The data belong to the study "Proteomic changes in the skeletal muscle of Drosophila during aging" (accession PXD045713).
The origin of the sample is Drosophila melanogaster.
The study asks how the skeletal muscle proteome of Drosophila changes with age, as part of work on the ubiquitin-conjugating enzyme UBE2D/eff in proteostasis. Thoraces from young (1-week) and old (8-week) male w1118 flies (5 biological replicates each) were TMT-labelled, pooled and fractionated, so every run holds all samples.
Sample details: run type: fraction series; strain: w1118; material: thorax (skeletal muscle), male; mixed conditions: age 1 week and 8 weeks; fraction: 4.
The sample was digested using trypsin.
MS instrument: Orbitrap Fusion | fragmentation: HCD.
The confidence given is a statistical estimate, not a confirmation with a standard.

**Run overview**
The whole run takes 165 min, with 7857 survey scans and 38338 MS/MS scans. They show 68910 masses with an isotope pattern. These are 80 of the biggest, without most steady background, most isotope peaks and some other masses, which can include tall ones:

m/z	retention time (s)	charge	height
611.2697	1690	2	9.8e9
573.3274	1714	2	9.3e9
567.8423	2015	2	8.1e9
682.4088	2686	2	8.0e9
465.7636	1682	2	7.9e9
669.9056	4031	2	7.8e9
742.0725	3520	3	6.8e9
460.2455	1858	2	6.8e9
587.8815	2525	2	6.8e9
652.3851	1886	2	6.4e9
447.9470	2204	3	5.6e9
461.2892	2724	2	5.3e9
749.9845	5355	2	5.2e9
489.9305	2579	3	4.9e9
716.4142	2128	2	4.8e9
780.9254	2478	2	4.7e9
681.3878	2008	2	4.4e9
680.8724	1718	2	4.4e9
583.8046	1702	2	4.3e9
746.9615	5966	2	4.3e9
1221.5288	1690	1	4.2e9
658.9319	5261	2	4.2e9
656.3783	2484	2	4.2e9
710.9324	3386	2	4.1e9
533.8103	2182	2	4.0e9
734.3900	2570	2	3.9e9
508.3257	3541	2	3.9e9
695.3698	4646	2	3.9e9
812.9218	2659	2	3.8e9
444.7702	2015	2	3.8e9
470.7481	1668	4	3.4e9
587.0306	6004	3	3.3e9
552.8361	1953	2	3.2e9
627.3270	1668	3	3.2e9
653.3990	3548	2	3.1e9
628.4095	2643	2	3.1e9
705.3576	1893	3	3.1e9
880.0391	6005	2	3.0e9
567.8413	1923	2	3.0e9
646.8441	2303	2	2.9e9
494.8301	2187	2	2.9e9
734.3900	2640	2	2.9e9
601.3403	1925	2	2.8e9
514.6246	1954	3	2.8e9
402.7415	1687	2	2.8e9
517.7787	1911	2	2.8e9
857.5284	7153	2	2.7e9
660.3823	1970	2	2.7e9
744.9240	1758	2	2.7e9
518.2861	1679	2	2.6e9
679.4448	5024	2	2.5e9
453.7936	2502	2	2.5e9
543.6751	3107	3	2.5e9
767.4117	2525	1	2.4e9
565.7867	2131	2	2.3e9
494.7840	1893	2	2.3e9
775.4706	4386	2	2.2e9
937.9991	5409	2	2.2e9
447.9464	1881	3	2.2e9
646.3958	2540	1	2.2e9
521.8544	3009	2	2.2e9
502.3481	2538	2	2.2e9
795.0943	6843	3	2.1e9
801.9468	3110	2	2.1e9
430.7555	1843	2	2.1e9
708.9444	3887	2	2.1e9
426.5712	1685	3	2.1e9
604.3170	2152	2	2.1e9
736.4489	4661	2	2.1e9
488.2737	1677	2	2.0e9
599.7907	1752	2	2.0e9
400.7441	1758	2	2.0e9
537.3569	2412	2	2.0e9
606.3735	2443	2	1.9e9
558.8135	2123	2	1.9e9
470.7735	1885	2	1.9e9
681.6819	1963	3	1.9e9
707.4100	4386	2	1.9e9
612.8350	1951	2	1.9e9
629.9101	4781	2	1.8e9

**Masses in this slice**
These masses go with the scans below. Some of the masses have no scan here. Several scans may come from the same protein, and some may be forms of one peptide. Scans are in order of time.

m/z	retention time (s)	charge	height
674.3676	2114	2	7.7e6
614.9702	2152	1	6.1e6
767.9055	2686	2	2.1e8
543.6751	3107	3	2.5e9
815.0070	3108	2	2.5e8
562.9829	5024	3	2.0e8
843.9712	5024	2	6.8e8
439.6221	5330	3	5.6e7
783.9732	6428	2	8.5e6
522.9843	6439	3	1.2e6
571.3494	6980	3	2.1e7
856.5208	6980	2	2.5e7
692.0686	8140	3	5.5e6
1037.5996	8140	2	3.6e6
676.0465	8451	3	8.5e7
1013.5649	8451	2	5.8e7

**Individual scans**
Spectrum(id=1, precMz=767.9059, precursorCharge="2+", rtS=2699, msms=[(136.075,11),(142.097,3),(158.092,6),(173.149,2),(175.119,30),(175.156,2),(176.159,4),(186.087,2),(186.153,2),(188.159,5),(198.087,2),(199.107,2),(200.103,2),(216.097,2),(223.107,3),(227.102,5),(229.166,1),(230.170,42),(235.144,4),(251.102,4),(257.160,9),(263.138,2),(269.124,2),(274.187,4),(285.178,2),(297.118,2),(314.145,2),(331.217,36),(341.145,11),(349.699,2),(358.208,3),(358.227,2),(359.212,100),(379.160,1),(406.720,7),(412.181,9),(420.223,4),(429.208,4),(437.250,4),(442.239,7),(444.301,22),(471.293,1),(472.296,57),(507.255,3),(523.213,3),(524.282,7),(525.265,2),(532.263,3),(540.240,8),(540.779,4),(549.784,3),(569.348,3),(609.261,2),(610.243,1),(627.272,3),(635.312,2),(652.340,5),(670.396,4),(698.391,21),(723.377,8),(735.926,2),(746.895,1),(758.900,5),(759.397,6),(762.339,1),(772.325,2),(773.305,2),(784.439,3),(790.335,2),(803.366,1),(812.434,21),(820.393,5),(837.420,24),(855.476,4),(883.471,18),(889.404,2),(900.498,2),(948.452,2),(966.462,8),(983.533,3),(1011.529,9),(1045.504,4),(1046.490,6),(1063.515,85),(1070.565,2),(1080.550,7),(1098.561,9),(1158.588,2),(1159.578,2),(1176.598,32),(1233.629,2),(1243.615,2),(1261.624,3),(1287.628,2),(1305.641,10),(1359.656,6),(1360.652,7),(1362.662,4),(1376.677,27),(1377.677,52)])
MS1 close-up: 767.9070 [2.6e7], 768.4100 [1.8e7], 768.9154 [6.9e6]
Interpreted peaks: 136.075 is Y immonium, 158.092 is y1-NH3, 175.119 is y1, 186.087 is internal NA, 198.087 is internal QS-H2O, 199.107 is internal PE-CO, 200.103 is internal AQ, 216.097 is internal QS, 223.107 is internal SY-CO, 227.102 is internal PE, 230.170 is intact tag, 235.144 is internal YV-CO, 251.102 is internal SY, 257.160 is y2-NH3, 263.138 is internal YV, 274.187 is y2, 314.145 is internal NAQ, 331.217 is a1, 341.145 is internal PEN, 359.212 is b1, 379.160 is internal QSY, 412.181 is internal PENA, 420.223 is y3-NH3, 437.250 is y3, 444.301 is a2, 472.296 is b2, 507.255 is y4-NH3, 524.282 is y4, 532.263 is y9++, 540.240 is internal PENAQ, 569.348 is b3, 627.272 is internal PENAQS, 635.312 is y5-NH3, 652.340 is y5, 670.396 is a4, 698.391 is b4, 723.377 is y6, 758.900 is prec-H2O++, 759.397 is prec-NH3++, 784.439 is a5, 812.434 is b5, 820.393 is y7-NH3, 837.420 is y7, 855.476 is a6, 883.471 is b6, 948.452 is y8-H2O, 966.462 is y8, 983.533 is a7, 1011.529 is b7, 1045.504 is y9-H2O, 1046.490 is y9-NH3, 1063.515 is y9, 1070.565 is a8, 1080.550 is b8-H2O, 1098.561 is b8, 1158.588 is y10-H2O, 1159.578 is y10-NH3, 1176.598 is y10, 1233.629 is a9, 1243.615 is b9-H2O, 1261.624 is b9
Best hit: (tmt)-ELPENAQSYVR
Reliability: 99%

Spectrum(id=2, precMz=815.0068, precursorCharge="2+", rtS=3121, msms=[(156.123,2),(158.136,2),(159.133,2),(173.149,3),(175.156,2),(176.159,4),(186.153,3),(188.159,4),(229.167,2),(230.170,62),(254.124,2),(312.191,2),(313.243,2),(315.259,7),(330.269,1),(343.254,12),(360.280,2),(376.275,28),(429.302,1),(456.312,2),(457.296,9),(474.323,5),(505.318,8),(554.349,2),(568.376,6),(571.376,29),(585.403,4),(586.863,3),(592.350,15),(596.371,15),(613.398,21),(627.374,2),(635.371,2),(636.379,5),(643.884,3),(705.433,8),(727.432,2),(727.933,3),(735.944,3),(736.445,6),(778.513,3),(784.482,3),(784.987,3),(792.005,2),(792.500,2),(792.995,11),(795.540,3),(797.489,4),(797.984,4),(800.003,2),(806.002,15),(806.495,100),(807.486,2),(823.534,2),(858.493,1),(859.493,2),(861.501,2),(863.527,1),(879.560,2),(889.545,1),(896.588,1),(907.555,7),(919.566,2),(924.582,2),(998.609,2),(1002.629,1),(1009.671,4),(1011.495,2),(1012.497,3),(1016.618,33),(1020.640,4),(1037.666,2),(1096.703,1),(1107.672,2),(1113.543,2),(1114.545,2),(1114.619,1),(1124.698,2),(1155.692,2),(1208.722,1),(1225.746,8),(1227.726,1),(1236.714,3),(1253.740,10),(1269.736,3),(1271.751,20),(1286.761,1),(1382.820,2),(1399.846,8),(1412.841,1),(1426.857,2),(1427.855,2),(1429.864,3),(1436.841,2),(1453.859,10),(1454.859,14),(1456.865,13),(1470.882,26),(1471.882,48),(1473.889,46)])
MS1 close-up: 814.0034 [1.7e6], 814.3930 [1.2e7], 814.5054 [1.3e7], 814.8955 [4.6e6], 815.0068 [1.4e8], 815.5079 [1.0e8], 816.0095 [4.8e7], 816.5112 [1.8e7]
Interpreted peaks: 230.170 is intact tag, 312.191 is internal PLT, 315.259 is a1, 343.254 is b1, 376.275 is y1, 429.302 is a2, 457.296 is b2, 505.318 is y2, 585.403 is a3, 586.863 is y8++, 592.350 is y3, 596.371 is b3-NH3, 613.398 is b3, 627.374 is b9++, 635.371 is y9-NH3++, 643.884 is y9++, 705.433 is y4, 795.540 is a5, 806.002 is prec-H2O++, 823.534 is b5, 896.588 is a6, 907.555 is b6-NH3, 919.566 is y6, 924.582 is b6, 998.609 is y7-H2O, 1009.671 is a7, 1016.618 is y7, 1020.640 is b7-NH3, 1037.666 is b7, 1096.703 is a8, 1107.672 is b8-NH3, 1124.698 is b8, 1155.692 is y8-NH3, 1225.746 is a9, 1236.714 is b9-NH3, 1253.740 is b9, 1269.736 is y9-NH3, 1286.761 is y9
Best hit: (tmt)-LNRPLTLSEK(tmt)
Reliability: 99%

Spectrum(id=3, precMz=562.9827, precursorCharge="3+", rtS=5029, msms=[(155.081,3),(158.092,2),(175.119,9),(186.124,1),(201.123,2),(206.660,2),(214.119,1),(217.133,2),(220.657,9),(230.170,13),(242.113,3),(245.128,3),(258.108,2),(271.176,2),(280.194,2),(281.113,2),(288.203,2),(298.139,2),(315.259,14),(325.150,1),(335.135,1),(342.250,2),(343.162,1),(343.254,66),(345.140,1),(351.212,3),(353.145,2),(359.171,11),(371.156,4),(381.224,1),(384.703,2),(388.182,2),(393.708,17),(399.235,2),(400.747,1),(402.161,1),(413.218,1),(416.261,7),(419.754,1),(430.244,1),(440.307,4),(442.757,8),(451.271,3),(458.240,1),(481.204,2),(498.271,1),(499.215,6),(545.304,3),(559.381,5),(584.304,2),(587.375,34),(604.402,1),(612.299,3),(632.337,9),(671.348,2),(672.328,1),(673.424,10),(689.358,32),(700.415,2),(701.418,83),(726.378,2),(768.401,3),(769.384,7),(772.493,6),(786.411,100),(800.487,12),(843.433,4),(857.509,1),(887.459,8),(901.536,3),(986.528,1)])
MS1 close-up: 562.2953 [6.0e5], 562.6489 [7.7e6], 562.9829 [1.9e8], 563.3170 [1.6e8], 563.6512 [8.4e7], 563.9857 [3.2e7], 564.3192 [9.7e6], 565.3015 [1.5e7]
Interpreted peaks: 155.081 is internal PG, 158.092 is y1-NH3, 175.119 is y1, 186.124 is internal NV-CO, 201.123 is internal VT, 214.119 is internal NV, 217.133 is internal PF-CO, 230.170 is intact tag, 242.113 is internal PGS, 245.128 is internal PF, 258.108 is internal EQ, 271.176 is y2-NH3, 288.203 is y2, 315.259 is a1, 343.162 is internal TPGS, 343.254 is b1, 345.140 is internal SEQ, 359.171 is internal PFN, 371.156 is internal PGSE, 384.703 is y7-H2O++, 393.708 is y7++, 399.235 is y3-NH3, 402.161 is internal GSEQ, 416.261 is y3, 440.307 is b2, 458.240 is internal PFNV, 499.215 is internal PGSEQ, 545.304 is y4, 559.381 is a3, 587.375 is b3, 612.299 is internal PGSEQI, 632.337 is y5, 671.348 is y6-H2O, 672.328 is y6-NH3, 673.424 is a4, 689.358 is y6, 701.418 is b4, 768.401 is y7-H2O, 769.384 is y7-NH3, 772.493 is a5, 786.411 is y7, 800.487 is b5, 887.459 is y8, 901.536 is b6, 986.528 is y9
Best hit: (tmt)-IPFNVTPGSEQIR
Reliability: 99%

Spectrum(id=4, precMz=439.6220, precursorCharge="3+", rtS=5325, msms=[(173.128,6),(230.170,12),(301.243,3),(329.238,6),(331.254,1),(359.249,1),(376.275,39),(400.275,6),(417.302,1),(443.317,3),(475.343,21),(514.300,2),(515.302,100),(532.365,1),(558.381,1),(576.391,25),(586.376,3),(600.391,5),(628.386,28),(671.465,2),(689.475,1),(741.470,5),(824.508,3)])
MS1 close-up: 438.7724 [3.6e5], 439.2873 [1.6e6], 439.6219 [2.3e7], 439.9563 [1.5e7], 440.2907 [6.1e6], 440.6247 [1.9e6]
Interpreted peaks: 230.170 is intact tag, 301.243 is a1, 329.238 is b1, 359.249 is y1-NH3, 376.275 is y1, 400.275 is b2, 475.343 is y2, 515.302 is b3, 558.381 is y3-H2O, 576.391 is y3, 600.391 is a4, 628.386 is b4, 671.465 is y4-H2O, 689.475 is y4, 741.470 is b5, 824.508 is b6-H2O
Best hit: (tmt)-VADILTVK(tmt)
Reliability: 99%

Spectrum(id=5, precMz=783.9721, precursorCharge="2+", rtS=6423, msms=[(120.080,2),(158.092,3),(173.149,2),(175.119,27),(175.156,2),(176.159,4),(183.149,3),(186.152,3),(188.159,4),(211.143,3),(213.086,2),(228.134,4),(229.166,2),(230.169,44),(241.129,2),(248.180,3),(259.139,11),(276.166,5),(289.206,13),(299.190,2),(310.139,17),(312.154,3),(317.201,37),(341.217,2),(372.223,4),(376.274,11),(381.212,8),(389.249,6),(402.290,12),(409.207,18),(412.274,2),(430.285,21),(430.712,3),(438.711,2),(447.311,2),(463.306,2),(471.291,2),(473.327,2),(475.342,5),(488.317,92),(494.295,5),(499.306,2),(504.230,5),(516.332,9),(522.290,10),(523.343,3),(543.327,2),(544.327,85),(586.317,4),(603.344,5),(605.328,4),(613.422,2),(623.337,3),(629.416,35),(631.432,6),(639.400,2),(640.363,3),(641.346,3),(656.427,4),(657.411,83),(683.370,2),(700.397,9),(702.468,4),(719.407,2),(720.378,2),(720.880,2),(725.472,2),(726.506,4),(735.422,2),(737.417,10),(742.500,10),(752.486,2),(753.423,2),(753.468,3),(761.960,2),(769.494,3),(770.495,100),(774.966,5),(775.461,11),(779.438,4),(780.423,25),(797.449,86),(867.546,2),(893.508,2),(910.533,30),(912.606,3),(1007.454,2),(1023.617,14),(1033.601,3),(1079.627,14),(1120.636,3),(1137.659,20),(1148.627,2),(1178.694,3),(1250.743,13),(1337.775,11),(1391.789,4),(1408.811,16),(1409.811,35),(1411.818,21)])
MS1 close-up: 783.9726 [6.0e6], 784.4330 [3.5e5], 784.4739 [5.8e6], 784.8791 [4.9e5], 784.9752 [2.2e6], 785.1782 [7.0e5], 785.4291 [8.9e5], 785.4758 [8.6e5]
Interpreted peaks: 158.092 is y1-NH3, 175.119 is y1, 183.149 is internal LP-CO, 211.143 is internal LP, 213.086 is internal PD, 228.134 is internal LN, 230.169 is intact tag, 259.139 is y2-NH3, 276.166 is y2, 289.206 is a1, 310.139 is internal PPD, 312.154 is internal PDV, 317.201 is b1, 341.217 is internal LNI, 372.223 is y3-NH3, 389.249 is y3, 402.290 is a2, 409.207 is internal PPDV, 412.274 is b2-H2O, 430.285 is b2, 471.291 is y4-NH3, 488.317 is y4, 516.332 is a3, 522.290 is internal PPDVL, 544.327 is b3, 586.317 is y5-NH3, 603.344 is y5, 623.337 is internal PPDVLT, 629.416 is a4, 639.400 is b4-H2O, 657.411 is b4, 683.370 is y6-NH3, 700.397 is y6, 742.500 is a5, 752.486 is b5-H2O, 753.468 is b5-NH3, 770.495 is b5, 774.966 is prec-H2O++, 775.461 is prec-NH3++, 779.438 is y7-H2O, 780.423 is y7-NH3, 797.449 is y7, 867.546 is b6, 893.508 is y8-NH3, 910.533 is y8, 1023.617 is y9, 1079.627 is b8, 1120.636 is y10-NH3, 1137.659 is y10, 1178.694 is b9, 1250.743 is y11
Best hit: (tmt)-SLNILPPDVLTR
Reliability: 99%

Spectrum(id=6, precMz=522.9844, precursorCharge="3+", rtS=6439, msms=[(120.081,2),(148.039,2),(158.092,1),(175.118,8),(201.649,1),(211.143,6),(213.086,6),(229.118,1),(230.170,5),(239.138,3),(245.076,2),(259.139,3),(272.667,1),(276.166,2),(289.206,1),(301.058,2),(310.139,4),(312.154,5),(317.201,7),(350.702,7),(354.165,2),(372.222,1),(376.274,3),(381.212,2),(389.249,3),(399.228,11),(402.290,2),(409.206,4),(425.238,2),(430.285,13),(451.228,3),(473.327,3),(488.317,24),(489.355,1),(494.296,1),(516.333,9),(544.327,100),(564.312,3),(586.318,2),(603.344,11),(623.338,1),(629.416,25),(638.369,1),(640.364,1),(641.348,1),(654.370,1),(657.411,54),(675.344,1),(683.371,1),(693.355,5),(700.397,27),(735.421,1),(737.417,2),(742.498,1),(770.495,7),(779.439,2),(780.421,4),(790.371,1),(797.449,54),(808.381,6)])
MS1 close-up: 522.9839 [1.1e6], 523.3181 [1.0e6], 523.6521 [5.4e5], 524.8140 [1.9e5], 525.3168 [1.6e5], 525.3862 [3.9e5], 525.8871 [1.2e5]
Same neutral mass as scan 5, at another charge and at about the same time. Recurring here: that scan's b5, y1, y2, y3, y4, y5, y6 and y7.
Interpreted peaks: 158.092 is y1-NH3, 175.118 is y1, 211.143 is internal LP, 213.086 is internal PD, 230.170 is intact tag, 259.139 is y2-NH3, 276.166 is y2, 289.206 is a1, 310.139 is internal PPD, 312.154 is internal PDV, 317.201 is b1, 350.702 is y6++, 372.222 is y3-NH3, 389.249 is y3, 399.228 is y7++, 402.290 is a2, 409.206 is internal PPDV, 425.238 is internal PDVL, 430.285 is b2, 488.317 is y4, 516.333 is a3, 544.327 is b3, 586.318 is y5-NH3, 603.344 is y5, 623.338 is internal PPDVLT, 629.416 is a4, 657.411 is b4, 683.371 is y6-NH3, 700.397 is y6, 742.498 is a5, 770.495 is b5, 779.439 is y7-H2O, 780.421 is y7-NH3, 797.449 is y7
Best hit: (tmt)-SLNILPPDVLTR
Reliability: 99%

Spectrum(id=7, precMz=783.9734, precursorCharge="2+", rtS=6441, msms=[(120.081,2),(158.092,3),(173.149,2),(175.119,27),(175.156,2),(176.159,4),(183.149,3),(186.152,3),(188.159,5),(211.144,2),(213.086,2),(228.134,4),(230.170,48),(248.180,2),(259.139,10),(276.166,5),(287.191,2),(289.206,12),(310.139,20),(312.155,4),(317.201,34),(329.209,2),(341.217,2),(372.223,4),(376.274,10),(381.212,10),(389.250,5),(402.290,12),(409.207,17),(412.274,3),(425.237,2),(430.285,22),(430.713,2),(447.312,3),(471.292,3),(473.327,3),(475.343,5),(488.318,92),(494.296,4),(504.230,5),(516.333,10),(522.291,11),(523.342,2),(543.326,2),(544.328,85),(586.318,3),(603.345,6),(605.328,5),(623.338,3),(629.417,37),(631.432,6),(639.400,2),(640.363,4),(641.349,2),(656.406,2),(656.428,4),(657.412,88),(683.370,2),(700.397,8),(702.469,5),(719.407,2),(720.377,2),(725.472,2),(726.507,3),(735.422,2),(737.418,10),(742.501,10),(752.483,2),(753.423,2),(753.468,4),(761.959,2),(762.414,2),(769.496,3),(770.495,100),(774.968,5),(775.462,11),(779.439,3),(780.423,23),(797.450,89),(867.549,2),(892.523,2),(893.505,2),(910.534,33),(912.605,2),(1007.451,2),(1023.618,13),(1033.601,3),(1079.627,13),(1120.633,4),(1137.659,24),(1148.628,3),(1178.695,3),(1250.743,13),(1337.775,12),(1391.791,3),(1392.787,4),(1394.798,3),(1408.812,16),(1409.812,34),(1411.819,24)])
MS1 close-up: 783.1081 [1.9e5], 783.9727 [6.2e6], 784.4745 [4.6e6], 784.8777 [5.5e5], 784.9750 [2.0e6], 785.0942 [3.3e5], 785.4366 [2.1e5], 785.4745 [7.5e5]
Same neutral mass as scan 6, in a different charge state and at about the same time. Recurring here: scan 6's b5, y1, y2, y3, y4, y5, y6 and y7.
Interpreted peaks: 158.092 is y1-NH3, 175.119 is y1, 183.149 is internal LP-CO, 211.144 is internal LP, 213.086 is internal PD, 228.134 is internal LN, 230.170 is intact tag, 259.139 is y2-NH3, 276.166 is y2, 289.206 is a1, 310.139 is internal PPD, 312.155 is internal PDV, 317.201 is b1, 341.217 is internal LNI, 372.223 is y3-NH3, 389.250 is y3, 402.290 is a2, 409.207 is internal PPDV, 412.274 is b2-H2O, 425.237 is internal PDVL, 430.285 is b2, 471.292 is y4-NH3, 488.318 is y4, 516.333 is a3, 522.291 is internal PPDVL, 544.328 is b3, 586.318 is y5-NH3, 603.345 is y5, 623.338 is internal PPDVLT, 629.417 is a4, 639.400 is b4-H2O, 657.412 is b4, 683.370 is y6-NH3, 700.397 is y6, 742.501 is a5, 752.483 is b5-H2O, 753.468 is b5-NH3, 770.495 is b5, 774.968 is prec-H2O++, 775.462 is prec-NH3++, 779.439 is y7-H2O, 780.423 is y7-NH3, 797.450 is y7, 867.549 is b6, 892.523 is y8-H2O, 893.505 is y8-NH3, 910.534 is y8, 1023.618 is y9, 1079.627 is b8, 1120.633 is y10-NH3, 1137.659 is y10, 1178.695 is b9, 1250.743 is y11
Best hit: (tmt)-SLNILPPDVLTR
Reliability: 99%

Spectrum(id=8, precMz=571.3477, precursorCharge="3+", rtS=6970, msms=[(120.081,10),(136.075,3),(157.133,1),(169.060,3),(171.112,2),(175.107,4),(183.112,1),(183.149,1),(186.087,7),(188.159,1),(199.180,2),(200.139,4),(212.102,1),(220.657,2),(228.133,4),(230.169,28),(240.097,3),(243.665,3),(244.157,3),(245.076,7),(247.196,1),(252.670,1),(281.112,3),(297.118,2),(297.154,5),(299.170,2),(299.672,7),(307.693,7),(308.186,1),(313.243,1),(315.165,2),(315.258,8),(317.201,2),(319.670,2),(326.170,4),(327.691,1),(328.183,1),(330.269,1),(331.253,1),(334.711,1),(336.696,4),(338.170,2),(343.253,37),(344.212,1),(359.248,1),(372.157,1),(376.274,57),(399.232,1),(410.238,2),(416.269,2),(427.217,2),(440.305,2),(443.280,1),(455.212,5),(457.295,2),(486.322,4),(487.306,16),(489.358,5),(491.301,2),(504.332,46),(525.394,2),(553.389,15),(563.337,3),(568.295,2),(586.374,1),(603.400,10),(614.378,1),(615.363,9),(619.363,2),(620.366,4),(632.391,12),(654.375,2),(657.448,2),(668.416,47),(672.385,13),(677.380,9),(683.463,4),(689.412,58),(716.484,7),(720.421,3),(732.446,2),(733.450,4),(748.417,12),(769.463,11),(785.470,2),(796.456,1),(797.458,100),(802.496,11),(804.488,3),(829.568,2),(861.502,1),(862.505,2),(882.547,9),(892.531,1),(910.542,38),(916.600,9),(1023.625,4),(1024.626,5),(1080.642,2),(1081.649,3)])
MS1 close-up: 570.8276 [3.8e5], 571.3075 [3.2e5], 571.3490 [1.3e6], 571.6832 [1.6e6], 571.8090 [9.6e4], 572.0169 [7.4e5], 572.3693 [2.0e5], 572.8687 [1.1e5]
Interpreted peaks: 171.112 is internal LG, 186.087 is internal GQ, 230.169 is intact tag, 244.157 is y2-NH3++, 245.076 is internal DE, 252.670 is y2++, 299.170 is internal LGQ, 308.186 is y3-NH3++, 315.258 is a1, 326.170 is internal PLD, 336.696 is y4-NH3++, 343.253 is b1, 359.248 is y1-NH3, 376.274 is y1, 440.305 is b2, 455.212 is internal PLDE, 486.322 is y2-H2O, 487.306 is y2-NH3, 504.332 is y2, 525.394 is a3, 553.389 is b3, 568.295 is internal PLDEL, 614.378 is y3-H2O, 615.363 is y3-NH3, 632.391 is y3, 668.416 is b4, 672.385 is y4-NH3, 689.412 is y4, 769.463 is a5, 785.470 is y5-NH3, 797.458 is b5, 802.496 is y5, 882.547 is a6, 892.531 is b6-H2O, 910.542 is b6, 1023.625 is b7, 1024.626 is b7 13C, 1080.642 is b8
Best hit: (tmt)-LPLDELLGQQK(tmt)
Reliability: 99%

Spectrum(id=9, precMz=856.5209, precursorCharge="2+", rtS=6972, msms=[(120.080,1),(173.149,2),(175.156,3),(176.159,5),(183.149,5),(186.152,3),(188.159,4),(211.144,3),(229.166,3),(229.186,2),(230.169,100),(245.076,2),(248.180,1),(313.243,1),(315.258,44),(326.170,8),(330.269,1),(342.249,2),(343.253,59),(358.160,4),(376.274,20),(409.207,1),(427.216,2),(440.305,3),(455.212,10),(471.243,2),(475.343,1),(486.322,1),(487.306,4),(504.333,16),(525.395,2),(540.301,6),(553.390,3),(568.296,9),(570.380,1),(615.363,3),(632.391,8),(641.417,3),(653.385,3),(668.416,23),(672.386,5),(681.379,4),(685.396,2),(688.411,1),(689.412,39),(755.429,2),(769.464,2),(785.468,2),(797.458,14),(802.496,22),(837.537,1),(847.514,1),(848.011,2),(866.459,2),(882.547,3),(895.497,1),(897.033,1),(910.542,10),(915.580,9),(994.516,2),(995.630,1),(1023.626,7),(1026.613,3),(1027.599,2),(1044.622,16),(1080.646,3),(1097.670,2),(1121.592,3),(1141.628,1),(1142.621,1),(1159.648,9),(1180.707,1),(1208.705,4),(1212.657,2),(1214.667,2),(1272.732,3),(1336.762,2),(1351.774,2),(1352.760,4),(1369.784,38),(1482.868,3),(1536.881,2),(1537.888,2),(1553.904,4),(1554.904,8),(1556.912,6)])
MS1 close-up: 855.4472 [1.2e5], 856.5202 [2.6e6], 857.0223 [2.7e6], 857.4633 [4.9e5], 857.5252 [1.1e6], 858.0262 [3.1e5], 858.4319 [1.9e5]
Same neutral mass as scan 8, at another charge and at about the same time. The peaks in common include scan 8's b6, b7, b8, y1, y2, y3, y4 and y5.
Interpreted peaks: 183.149 is internal PL-CO, 211.144 is internal PL, 230.169 is intact tag, 245.076 is internal DE, 315.258 is a1, 326.170 is internal PLD, 343.253 is b1, 358.160 is internal LDE, 376.274 is y1, 440.305 is b2, 455.212 is internal PLDE, 471.243 is internal LDEL, 486.322 is y2-H2O, 487.306 is y2-NH3, 504.333 is y2, 525.395 is a3, 553.390 is b3, 568.296 is internal PLDEL, 615.363 is y3-NH3, 632.391 is y3, 668.416 is b4, 672.386 is y4-NH3, 681.379 is internal PLDELL, 685.396 is y10++, 689.412 is y4, 769.464 is a5, 785.468 is y5-NH3, 797.458 is b5, 802.496 is y5, 847.514 is prec-H2O++, 848.011 is prec-NH3++, 882.547 is a6, 910.542 is b6, 915.580 is y6, 995.630 is a7, 1023.626 is b7, 1026.613 is y7-H2O, 1027.599 is y7-NH3, 1044.622 is y7, 1080.646 is b8, 1141.628 is y8-H2O, 1142.621 is y8-NH3, 1159.648 is y8, 1180.707 is a9, 1208.705 is b9, 1272.732 is y9, 1336.762 is b10, 1351.774 is y10-H2O, 1352.760 is y10-NH3, 1369.784 is y10
Best hit: (tmt)-LPLDELLGQQK(tmt)
Reliability: 99%

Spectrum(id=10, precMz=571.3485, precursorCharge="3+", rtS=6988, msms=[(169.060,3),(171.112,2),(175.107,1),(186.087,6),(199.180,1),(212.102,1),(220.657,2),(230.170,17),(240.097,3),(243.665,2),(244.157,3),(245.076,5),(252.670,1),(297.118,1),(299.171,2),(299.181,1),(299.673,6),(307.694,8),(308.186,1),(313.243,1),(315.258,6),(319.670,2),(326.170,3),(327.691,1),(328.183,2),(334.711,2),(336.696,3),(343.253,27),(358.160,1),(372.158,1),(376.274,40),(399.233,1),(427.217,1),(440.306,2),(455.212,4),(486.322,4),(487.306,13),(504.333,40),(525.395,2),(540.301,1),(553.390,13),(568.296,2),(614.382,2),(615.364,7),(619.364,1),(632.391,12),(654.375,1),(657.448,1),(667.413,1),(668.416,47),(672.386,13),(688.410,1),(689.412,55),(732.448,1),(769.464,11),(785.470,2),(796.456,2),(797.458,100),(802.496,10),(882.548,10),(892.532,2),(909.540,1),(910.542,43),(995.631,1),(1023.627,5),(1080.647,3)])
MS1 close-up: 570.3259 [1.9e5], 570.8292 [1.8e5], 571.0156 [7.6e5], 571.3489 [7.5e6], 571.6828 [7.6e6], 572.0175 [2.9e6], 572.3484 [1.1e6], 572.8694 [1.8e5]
The same precursor as scan 8 and at about the same time. The peaks in common include that scan's b7, b8, y1, y2, y2++, y3, y4 and y5.
Interpreted peaks: 171.112 is internal LG, 186.087 is internal GQ, 230.170 is intact tag, 244.157 is y2-NH3++, 245.076 is internal DE, 252.670 is y2++, 299.171 is internal LGQ, 308.186 is y3-NH3++, 315.258 is a1, 326.170 is internal PLD, 336.696 is y4-NH3++, 343.253 is b1, 358.160 is internal LDE, 376.274 is y1, 440.306 is b2, 455.212 is internal PLDE, 486.322 is y2-H2O, 487.306 is y2-NH3, 504.333 is y2, 525.395 is a3, 553.390 is b3, 568.296 is internal PLDEL, 614.382 is y3-H2O, 615.364 is y3-NH3, 632.391 is y3, 668.416 is b4, 672.386 is y4-NH3, 689.412 is y4, 769.464 is a5, 785.470 is y5-NH3, 797.458 is b5, 802.496 is y5, 882.548 is a6, 892.532 is b6-H2O, 910.542 is b6, 995.631 is a7, 1023.627 is b7, 1080.647 is b8
Best hit: (tmt)-LPLDELLGQQK(tmt)
Reliability: 99%

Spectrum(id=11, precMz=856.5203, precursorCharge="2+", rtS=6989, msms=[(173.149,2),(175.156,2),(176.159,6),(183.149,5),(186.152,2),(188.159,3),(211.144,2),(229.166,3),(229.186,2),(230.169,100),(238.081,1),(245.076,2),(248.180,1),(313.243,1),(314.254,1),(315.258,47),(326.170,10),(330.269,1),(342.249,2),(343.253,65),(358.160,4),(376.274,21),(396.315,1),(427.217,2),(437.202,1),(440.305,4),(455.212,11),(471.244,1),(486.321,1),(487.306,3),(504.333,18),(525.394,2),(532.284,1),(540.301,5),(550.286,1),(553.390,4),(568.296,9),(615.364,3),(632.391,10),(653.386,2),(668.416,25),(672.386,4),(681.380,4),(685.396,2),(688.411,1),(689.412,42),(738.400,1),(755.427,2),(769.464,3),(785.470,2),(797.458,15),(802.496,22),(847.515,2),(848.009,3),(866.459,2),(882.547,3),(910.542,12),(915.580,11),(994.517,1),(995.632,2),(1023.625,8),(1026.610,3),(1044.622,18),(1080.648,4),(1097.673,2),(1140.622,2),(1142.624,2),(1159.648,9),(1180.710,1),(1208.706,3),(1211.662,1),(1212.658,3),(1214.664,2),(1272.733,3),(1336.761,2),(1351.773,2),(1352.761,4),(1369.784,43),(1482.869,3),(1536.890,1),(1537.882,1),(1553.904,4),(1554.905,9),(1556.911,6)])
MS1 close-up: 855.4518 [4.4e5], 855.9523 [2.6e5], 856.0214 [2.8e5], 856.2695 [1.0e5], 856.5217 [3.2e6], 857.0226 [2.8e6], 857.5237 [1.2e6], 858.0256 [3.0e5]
Same precursor as scan 9 and at about the same time. Recurring here: scan 9's y4, y5, y6, y7, y8, y9, y10 and y10++.
Interpreted peaks: 183.149 is internal PL-CO, 211.144 is internal PL, 230.169 is intact tag, 245.076 is internal DE, 315.258 is a1, 326.170 is internal PLD, 343.253 is b1, 358.160 is internal LDE, 376.274 is y1, 440.305 is b2, 455.212 is internal PLDE, 471.244 is internal LDEL, 486.321 is y2-H2O, 487.306 is y2-NH3, 504.333 is y2, 525.394 is a3, 553.390 is b3, 568.296 is internal PLDEL, 615.364 is y3-NH3, 632.391 is y3, 668.416 is b4, 672.386 is y4-NH3, 681.380 is internal PLDELL, 685.396 is y10++, 689.412 is y4, 769.464 is a5, 785.470 is y5-NH3, 797.458 is b5, 802.496 is y5, 847.515 is prec-H2O++, 848.009 is prec-NH3++, 882.547 is a6, 910.542 is b6, 915.580 is y6, 995.632 is a7, 1023.625 is b7, 1026.610 is y7-H2O, 1044.622 is y7, 1080.648 is b8, 1142.624 is y8-NH3, 1159.648 is y8, 1180.710 is a9, 1208.706 is b9, 1272.733 is y9, 1336.761 is b10, 1351.773 is y10-H2O, 1352.761 is y10-NH3, 1369.784 is y10
Best hit: (tmt)-LPLDELLGQQK(tmt)
Reliability: 99%

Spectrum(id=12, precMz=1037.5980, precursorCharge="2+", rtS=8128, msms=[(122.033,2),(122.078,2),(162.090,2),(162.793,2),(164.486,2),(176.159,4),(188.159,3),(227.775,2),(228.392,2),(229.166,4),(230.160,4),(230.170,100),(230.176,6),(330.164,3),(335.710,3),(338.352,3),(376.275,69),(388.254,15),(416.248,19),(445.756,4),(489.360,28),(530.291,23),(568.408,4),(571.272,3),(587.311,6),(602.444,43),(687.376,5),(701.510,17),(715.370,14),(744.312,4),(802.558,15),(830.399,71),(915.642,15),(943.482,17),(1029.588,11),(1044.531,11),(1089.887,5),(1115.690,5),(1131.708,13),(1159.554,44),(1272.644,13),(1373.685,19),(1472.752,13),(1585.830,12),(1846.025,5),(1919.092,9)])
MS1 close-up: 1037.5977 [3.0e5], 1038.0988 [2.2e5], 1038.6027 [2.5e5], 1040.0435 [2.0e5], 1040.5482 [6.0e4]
Interpreted peaks: 230.170 is intact tag, 330.164 is internal DLT, 376.275 is y1, 388.254 is a1, 416.248 is b1, 489.360 is y2, 530.291 is b2, 587.311 is b3, 602.444 is y3, 687.376 is a4, 701.510 is y4, 715.370 is b4, 802.558 is y5, 830.399 is b5, 915.642 is y6, 943.482 is b6, 1044.531 is b7, 1131.708 is y8, 1159.554 is b8, 1272.644 is b9, 1373.685 is b10, 1472.752 is b11, 1585.830 is b12
Best hit: (tmt)-WNGQDLTDLTVLIK(tmt)
Reliability: 99%

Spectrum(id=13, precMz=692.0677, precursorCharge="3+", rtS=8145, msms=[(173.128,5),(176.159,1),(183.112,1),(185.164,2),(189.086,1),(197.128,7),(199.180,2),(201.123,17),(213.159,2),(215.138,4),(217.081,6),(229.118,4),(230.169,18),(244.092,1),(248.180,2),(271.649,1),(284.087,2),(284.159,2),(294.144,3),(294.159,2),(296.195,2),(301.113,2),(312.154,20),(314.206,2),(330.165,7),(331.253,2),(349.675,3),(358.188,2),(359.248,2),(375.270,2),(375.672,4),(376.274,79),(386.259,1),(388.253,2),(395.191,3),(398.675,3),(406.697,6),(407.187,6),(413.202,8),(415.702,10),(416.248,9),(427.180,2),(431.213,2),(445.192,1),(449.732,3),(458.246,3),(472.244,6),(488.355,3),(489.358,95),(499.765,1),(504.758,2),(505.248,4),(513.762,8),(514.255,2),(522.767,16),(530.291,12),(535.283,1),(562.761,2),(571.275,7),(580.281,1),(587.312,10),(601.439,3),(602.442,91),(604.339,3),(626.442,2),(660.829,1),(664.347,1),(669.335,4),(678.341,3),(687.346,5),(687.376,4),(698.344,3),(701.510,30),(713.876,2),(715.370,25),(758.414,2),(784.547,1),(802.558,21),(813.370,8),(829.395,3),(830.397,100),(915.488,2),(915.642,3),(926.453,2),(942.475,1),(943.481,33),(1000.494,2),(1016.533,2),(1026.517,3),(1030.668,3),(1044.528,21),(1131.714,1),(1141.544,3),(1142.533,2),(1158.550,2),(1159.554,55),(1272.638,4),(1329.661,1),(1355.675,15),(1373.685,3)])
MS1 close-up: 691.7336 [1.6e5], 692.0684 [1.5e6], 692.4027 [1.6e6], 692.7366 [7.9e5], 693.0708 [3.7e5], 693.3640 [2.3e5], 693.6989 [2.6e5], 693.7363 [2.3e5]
The same neutral mass as scan 12, in a different charge state and at about the same time. Recurring here: that scan's b10, y1, y2, y3, y4, y5, y6 and y8.
Interpreted peaks: 173.128 is internal TV-CO, 183.112 is internal TV-H2O, 185.164 is internal VL-CO, 189.086 is internal TD-CO, 197.128 is internal LT-H2O, 201.123 is internal TV, 213.159 is internal VL, 215.138 is internal LT, 217.081 is internal TD, 229.118 is internal DL, 230.169 is intact tag, 244.092 is internal QD, 296.195 is internal LTV-H2O, 301.113 is internal GQD, 312.154 is internal DLT-H2O, 314.206 is internal LTV, 330.165 is internal DLT, 359.248 is y1-NH3, 376.274 is y1, 388.253 is a1, 416.248 is b1, 431.213 is internal TDLT, 445.192 is internal DLTD, 489.358 is y2, 530.291 is b2, 587.312 is b3, 602.442 is y3, 687.376 is a4, 698.344 is b4-NH3, 701.510 is y4, 715.370 is b4, 784.547 is y5-H2O, 802.558 is y5, 813.370 is b5-NH3, 830.397 is b5, 915.488 is a6, 915.642 is y6, 926.453 is b6-NH3, 943.481 is b6, 1016.533 is a7, 1026.517 is b7-H2O, 1030.668 is y7, 1044.528 is b7, 1131.714 is y8, 1141.544 is b8-H2O, 1142.533 is b8-NH3, 1159.554 is b8, 1272.638 is b9, 1355.675 is b10-H2O, 1373.685 is b10
Best hit: (tmt)-WNGQDLTDLTVLIK(tmt)
Reliability: 99%

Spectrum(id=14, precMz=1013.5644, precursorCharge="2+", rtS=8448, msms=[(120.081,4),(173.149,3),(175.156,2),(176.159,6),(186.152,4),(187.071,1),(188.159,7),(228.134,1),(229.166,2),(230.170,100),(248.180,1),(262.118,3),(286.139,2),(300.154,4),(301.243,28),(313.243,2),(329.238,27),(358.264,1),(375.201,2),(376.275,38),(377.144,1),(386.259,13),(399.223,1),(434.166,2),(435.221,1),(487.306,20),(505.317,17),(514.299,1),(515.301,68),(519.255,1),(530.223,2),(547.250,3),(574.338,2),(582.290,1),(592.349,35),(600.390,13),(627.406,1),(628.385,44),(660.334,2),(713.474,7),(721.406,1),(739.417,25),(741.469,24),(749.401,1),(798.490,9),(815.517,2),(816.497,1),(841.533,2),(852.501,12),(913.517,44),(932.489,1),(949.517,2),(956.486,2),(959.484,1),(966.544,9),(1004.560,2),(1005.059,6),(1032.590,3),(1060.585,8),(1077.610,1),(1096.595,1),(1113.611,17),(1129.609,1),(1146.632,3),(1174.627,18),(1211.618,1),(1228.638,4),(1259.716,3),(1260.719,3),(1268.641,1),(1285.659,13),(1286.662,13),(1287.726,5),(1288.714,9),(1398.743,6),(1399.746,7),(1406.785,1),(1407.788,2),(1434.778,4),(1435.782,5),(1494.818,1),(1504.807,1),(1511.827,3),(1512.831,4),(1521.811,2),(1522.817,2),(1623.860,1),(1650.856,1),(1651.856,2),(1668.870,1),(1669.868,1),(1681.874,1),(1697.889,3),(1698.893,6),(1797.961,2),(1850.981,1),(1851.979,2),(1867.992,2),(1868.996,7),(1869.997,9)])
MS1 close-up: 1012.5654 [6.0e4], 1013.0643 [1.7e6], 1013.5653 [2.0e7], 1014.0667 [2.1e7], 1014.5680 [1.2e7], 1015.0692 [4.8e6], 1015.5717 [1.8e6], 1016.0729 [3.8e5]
Interpreted peaks: 120.081 is F immonium, 187.071 is internal GE, 228.134 is internal NL, 230.170 is intact tag, 262.118 is internal FN, 286.139 is internal LGD, 300.154 is internal GEL, 301.243 is a1, 329.238 is b1, 358.264 is a2, 375.201 is internal FNL, 376.275 is y1, 377.144 is internal DFN, 386.259 is b2, 399.223 is internal LLGD, 434.166 is internal GDFN, 487.306 is a3, 505.317 is y2, 515.301 is b3, 574.338 is y3-H2O, 592.349 is y3, 600.390 is a4, 628.385 is b4, 713.474 is a5, 721.406 is y4-H2O, 739.417 is y4, 741.469 is b5, 798.490 is b6, 852.501 is y5, 913.517 is b7, 949.517 is y6-NH3, 966.544 is y6, 1004.560 is prec-H2O++, 1005.059 is prec-NH3++, 1032.590 is a8, 1060.585 is b8, 1113.611 is y7, 1146.632 is a9, 1174.627 is b9, 1211.618 is y8-NH3, 1228.638 is y8, 1268.641 is y9-NH3, 1285.659 is y9, 1286.662 is y9 13C, 1398.743 is y10, 1399.746 is y10 13C, 1406.785 is a11, 1407.788 is a11 13C, 1434.778 is b11, 1435.782 is b11 13C, 1511.827 is y11, 1512.831 is y11 13C, 1521.811 is b12, 1522.817 is b12 13C, 1650.856 is b13, 1651.856 is b13 13C, 1697.889 is y13
Best hit: (tmt)-VGELLGDFNLFSEK(tmt)
Reliability: 99%

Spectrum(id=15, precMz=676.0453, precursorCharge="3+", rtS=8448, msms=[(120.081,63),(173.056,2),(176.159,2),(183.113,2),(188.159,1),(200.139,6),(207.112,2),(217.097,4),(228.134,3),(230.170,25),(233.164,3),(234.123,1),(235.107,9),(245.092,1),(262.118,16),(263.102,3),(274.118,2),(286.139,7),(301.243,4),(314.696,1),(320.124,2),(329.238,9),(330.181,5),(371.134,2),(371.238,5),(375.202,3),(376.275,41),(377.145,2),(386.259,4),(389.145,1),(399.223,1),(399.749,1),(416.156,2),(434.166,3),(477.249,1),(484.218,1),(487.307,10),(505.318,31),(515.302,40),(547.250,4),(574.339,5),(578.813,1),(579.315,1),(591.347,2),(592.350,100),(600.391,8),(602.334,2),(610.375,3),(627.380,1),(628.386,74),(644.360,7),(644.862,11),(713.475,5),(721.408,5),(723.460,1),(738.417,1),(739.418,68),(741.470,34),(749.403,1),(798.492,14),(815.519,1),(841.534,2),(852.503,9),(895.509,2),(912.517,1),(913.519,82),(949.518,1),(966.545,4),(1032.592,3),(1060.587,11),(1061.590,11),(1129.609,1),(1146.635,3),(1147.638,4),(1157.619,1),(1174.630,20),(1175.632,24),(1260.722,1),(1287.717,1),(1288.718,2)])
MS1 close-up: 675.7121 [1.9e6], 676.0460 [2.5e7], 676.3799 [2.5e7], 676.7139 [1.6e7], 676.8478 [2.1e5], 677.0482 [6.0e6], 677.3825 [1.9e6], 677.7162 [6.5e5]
The same neutral mass as scan 14, in a different charge state and at about the same time. Shared peaks include that scan's b8, b9, y1, y2, y3, y4, y5 and y6.
Interpreted peaks: 120.081 is F immonium, 173.056 is internal GD, 200.139 is internal NL-CO, 207.112 is internal FS-CO, 217.097 is internal FS-H2O, 228.134 is internal NL, 230.170 is intact tag, 234.123 is internal FN-CO, 235.107 is internal FS, 262.118 is internal FN, 263.102 is internal DF, 286.139 is internal LGD, 301.243 is a1, 320.124 is internal GDF, 329.238 is b1, 375.202 is internal FNL, 376.275 is y1, 377.145 is internal DFN, 386.259 is b2, 399.223 is internal LLGD, 434.166 is internal GDFN, 487.307 is a3, 505.318 is y2, 515.302 is b3, 574.339 is y3-H2O, 592.350 is y3, 600.391 is a4, 610.375 is b4-H2O, 628.386 is b4, 713.475 is a5, 721.408 is y4-H2O, 723.460 is b5-H2O, 739.418 is y4, 741.470 is b5, 798.492 is b6, 852.503 is y5, 895.509 is b7-H2O, 913.519 is b7, 949.518 is y6-NH3, 966.545 is y6, 1032.592 is a8, 1060.587 is b8, 1061.590 is b8 13C, 1146.635 is a9, 1147.638 is a9 13C, 1174.630 is b9, 1175.632 is b9 13C, 1287.717 is b10, 1288.718 is b10 13C
Best hit: (tmt)-VGELLGDFNLFSEK(tmt)
Reliability: 99%

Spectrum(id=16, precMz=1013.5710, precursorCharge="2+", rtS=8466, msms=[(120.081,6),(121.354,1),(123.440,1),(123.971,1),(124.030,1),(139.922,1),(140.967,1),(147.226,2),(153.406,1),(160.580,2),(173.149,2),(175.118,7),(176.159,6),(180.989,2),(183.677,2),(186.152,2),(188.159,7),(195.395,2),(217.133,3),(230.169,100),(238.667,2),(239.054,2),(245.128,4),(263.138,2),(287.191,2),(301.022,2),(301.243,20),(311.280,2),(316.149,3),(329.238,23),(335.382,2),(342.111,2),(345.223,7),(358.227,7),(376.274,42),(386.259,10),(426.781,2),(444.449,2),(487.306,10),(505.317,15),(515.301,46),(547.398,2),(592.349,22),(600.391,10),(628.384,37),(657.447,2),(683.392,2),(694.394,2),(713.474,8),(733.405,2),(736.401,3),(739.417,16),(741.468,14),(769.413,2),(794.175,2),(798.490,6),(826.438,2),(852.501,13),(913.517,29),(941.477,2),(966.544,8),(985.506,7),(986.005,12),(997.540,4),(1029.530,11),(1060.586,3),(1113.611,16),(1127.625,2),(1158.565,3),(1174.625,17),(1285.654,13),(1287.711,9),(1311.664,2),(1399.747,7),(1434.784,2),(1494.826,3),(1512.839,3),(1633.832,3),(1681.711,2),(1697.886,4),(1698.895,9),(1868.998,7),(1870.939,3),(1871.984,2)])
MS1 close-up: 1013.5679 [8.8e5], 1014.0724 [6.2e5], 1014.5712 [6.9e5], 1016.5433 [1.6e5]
The same precursor as scan 14 and at about the same time. Shared peaks include that scan's y2, y3, y4, y5, y6, y7, y9 and y13.
Interpreted peaks: 120.081 is F immonium, 230.169 is intact tag, 301.243 is a1, 329.238 is b1, 376.274 is y1, 386.259 is b2, 487.306 is a3, 505.317 is y2, 515.301 is b3, 592.349 is y3, 600.391 is a4, 628.384 is b4, 713.474 is a5, 739.417 is y4, 741.468 is b5, 798.490 is b6, 852.501 is y5, 913.517 is b7, 966.544 is y6, 1060.586 is b8, 1113.611 is y7, 1174.625 is b9, 1285.654 is y9, 1287.711 is b10, 1434.784 is b11, 1633.832 is b13-NH3, 1697.886 is y13
Best hit: (tmt)-VGELLGDFNLFSEK(tmt)
Reliability: 90%

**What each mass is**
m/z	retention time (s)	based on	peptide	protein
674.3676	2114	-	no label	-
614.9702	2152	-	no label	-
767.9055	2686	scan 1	(tmt)-ELPENAQSYVR	Adss
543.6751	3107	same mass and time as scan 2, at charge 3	(tmt)-LNRPLTLSEK(tmt)	mAcon1
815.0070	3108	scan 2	(tmt)-LNRPLTLSEK(tmt)	mAcon1
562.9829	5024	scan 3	(tmt)-IPFNVTPGSEQIR	mAcon1
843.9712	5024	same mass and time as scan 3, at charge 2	(tmt)-IPFNVTPGSEQIR	mAcon1
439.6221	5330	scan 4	(tmt)-VADILTVK(tmt)	mAcon1
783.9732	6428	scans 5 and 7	(tmt)-SLNILPPDVLTR	CysRS
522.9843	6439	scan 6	(tmt)-SLNILPPDVLTR	CysRS
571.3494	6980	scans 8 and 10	(tmt)-LPLDELLGQQK(tmt)	CysRS
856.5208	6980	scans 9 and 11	(tmt)-LPLDELLGQQK(tmt)	CysRS
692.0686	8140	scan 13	(tmt)-WNGQDLTDLTVLIK(tmt)	mAcon1
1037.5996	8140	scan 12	(tmt)-WNGQDLTDLTVLIK(tmt)	mAcon1
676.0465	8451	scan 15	(tmt)-VGELLGDFNLFSEK(tmt)	Adss
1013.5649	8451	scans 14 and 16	(tmt)-VGELLGDFNLFSEK(tmt)	Adss

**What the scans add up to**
- Scans 1, 14, 15 and 16: 2 peptides of Adenylosuccinate synthetase (Adss, Q9Y0Y2). These scans cover residues 172-185 and 411-421 of its 447 residues.
- Scans 2, 3, 4, 12 and 13: 4 peptides of Aconitate hydratase, mitochondrial (mAcon1, Q9VIE8). These scans cover residues 66-75, 258-265, 420-432 and 582-595 of its 787 residues.
- Scans 5, 6, 7, 8, 9, 10 and 11: 2 peptides of Cysteine--tRNA ligase, cytoplasmic (CysRS, Q7KN90). These scans cover residues 113-123 and 221-232 of its 741 residues.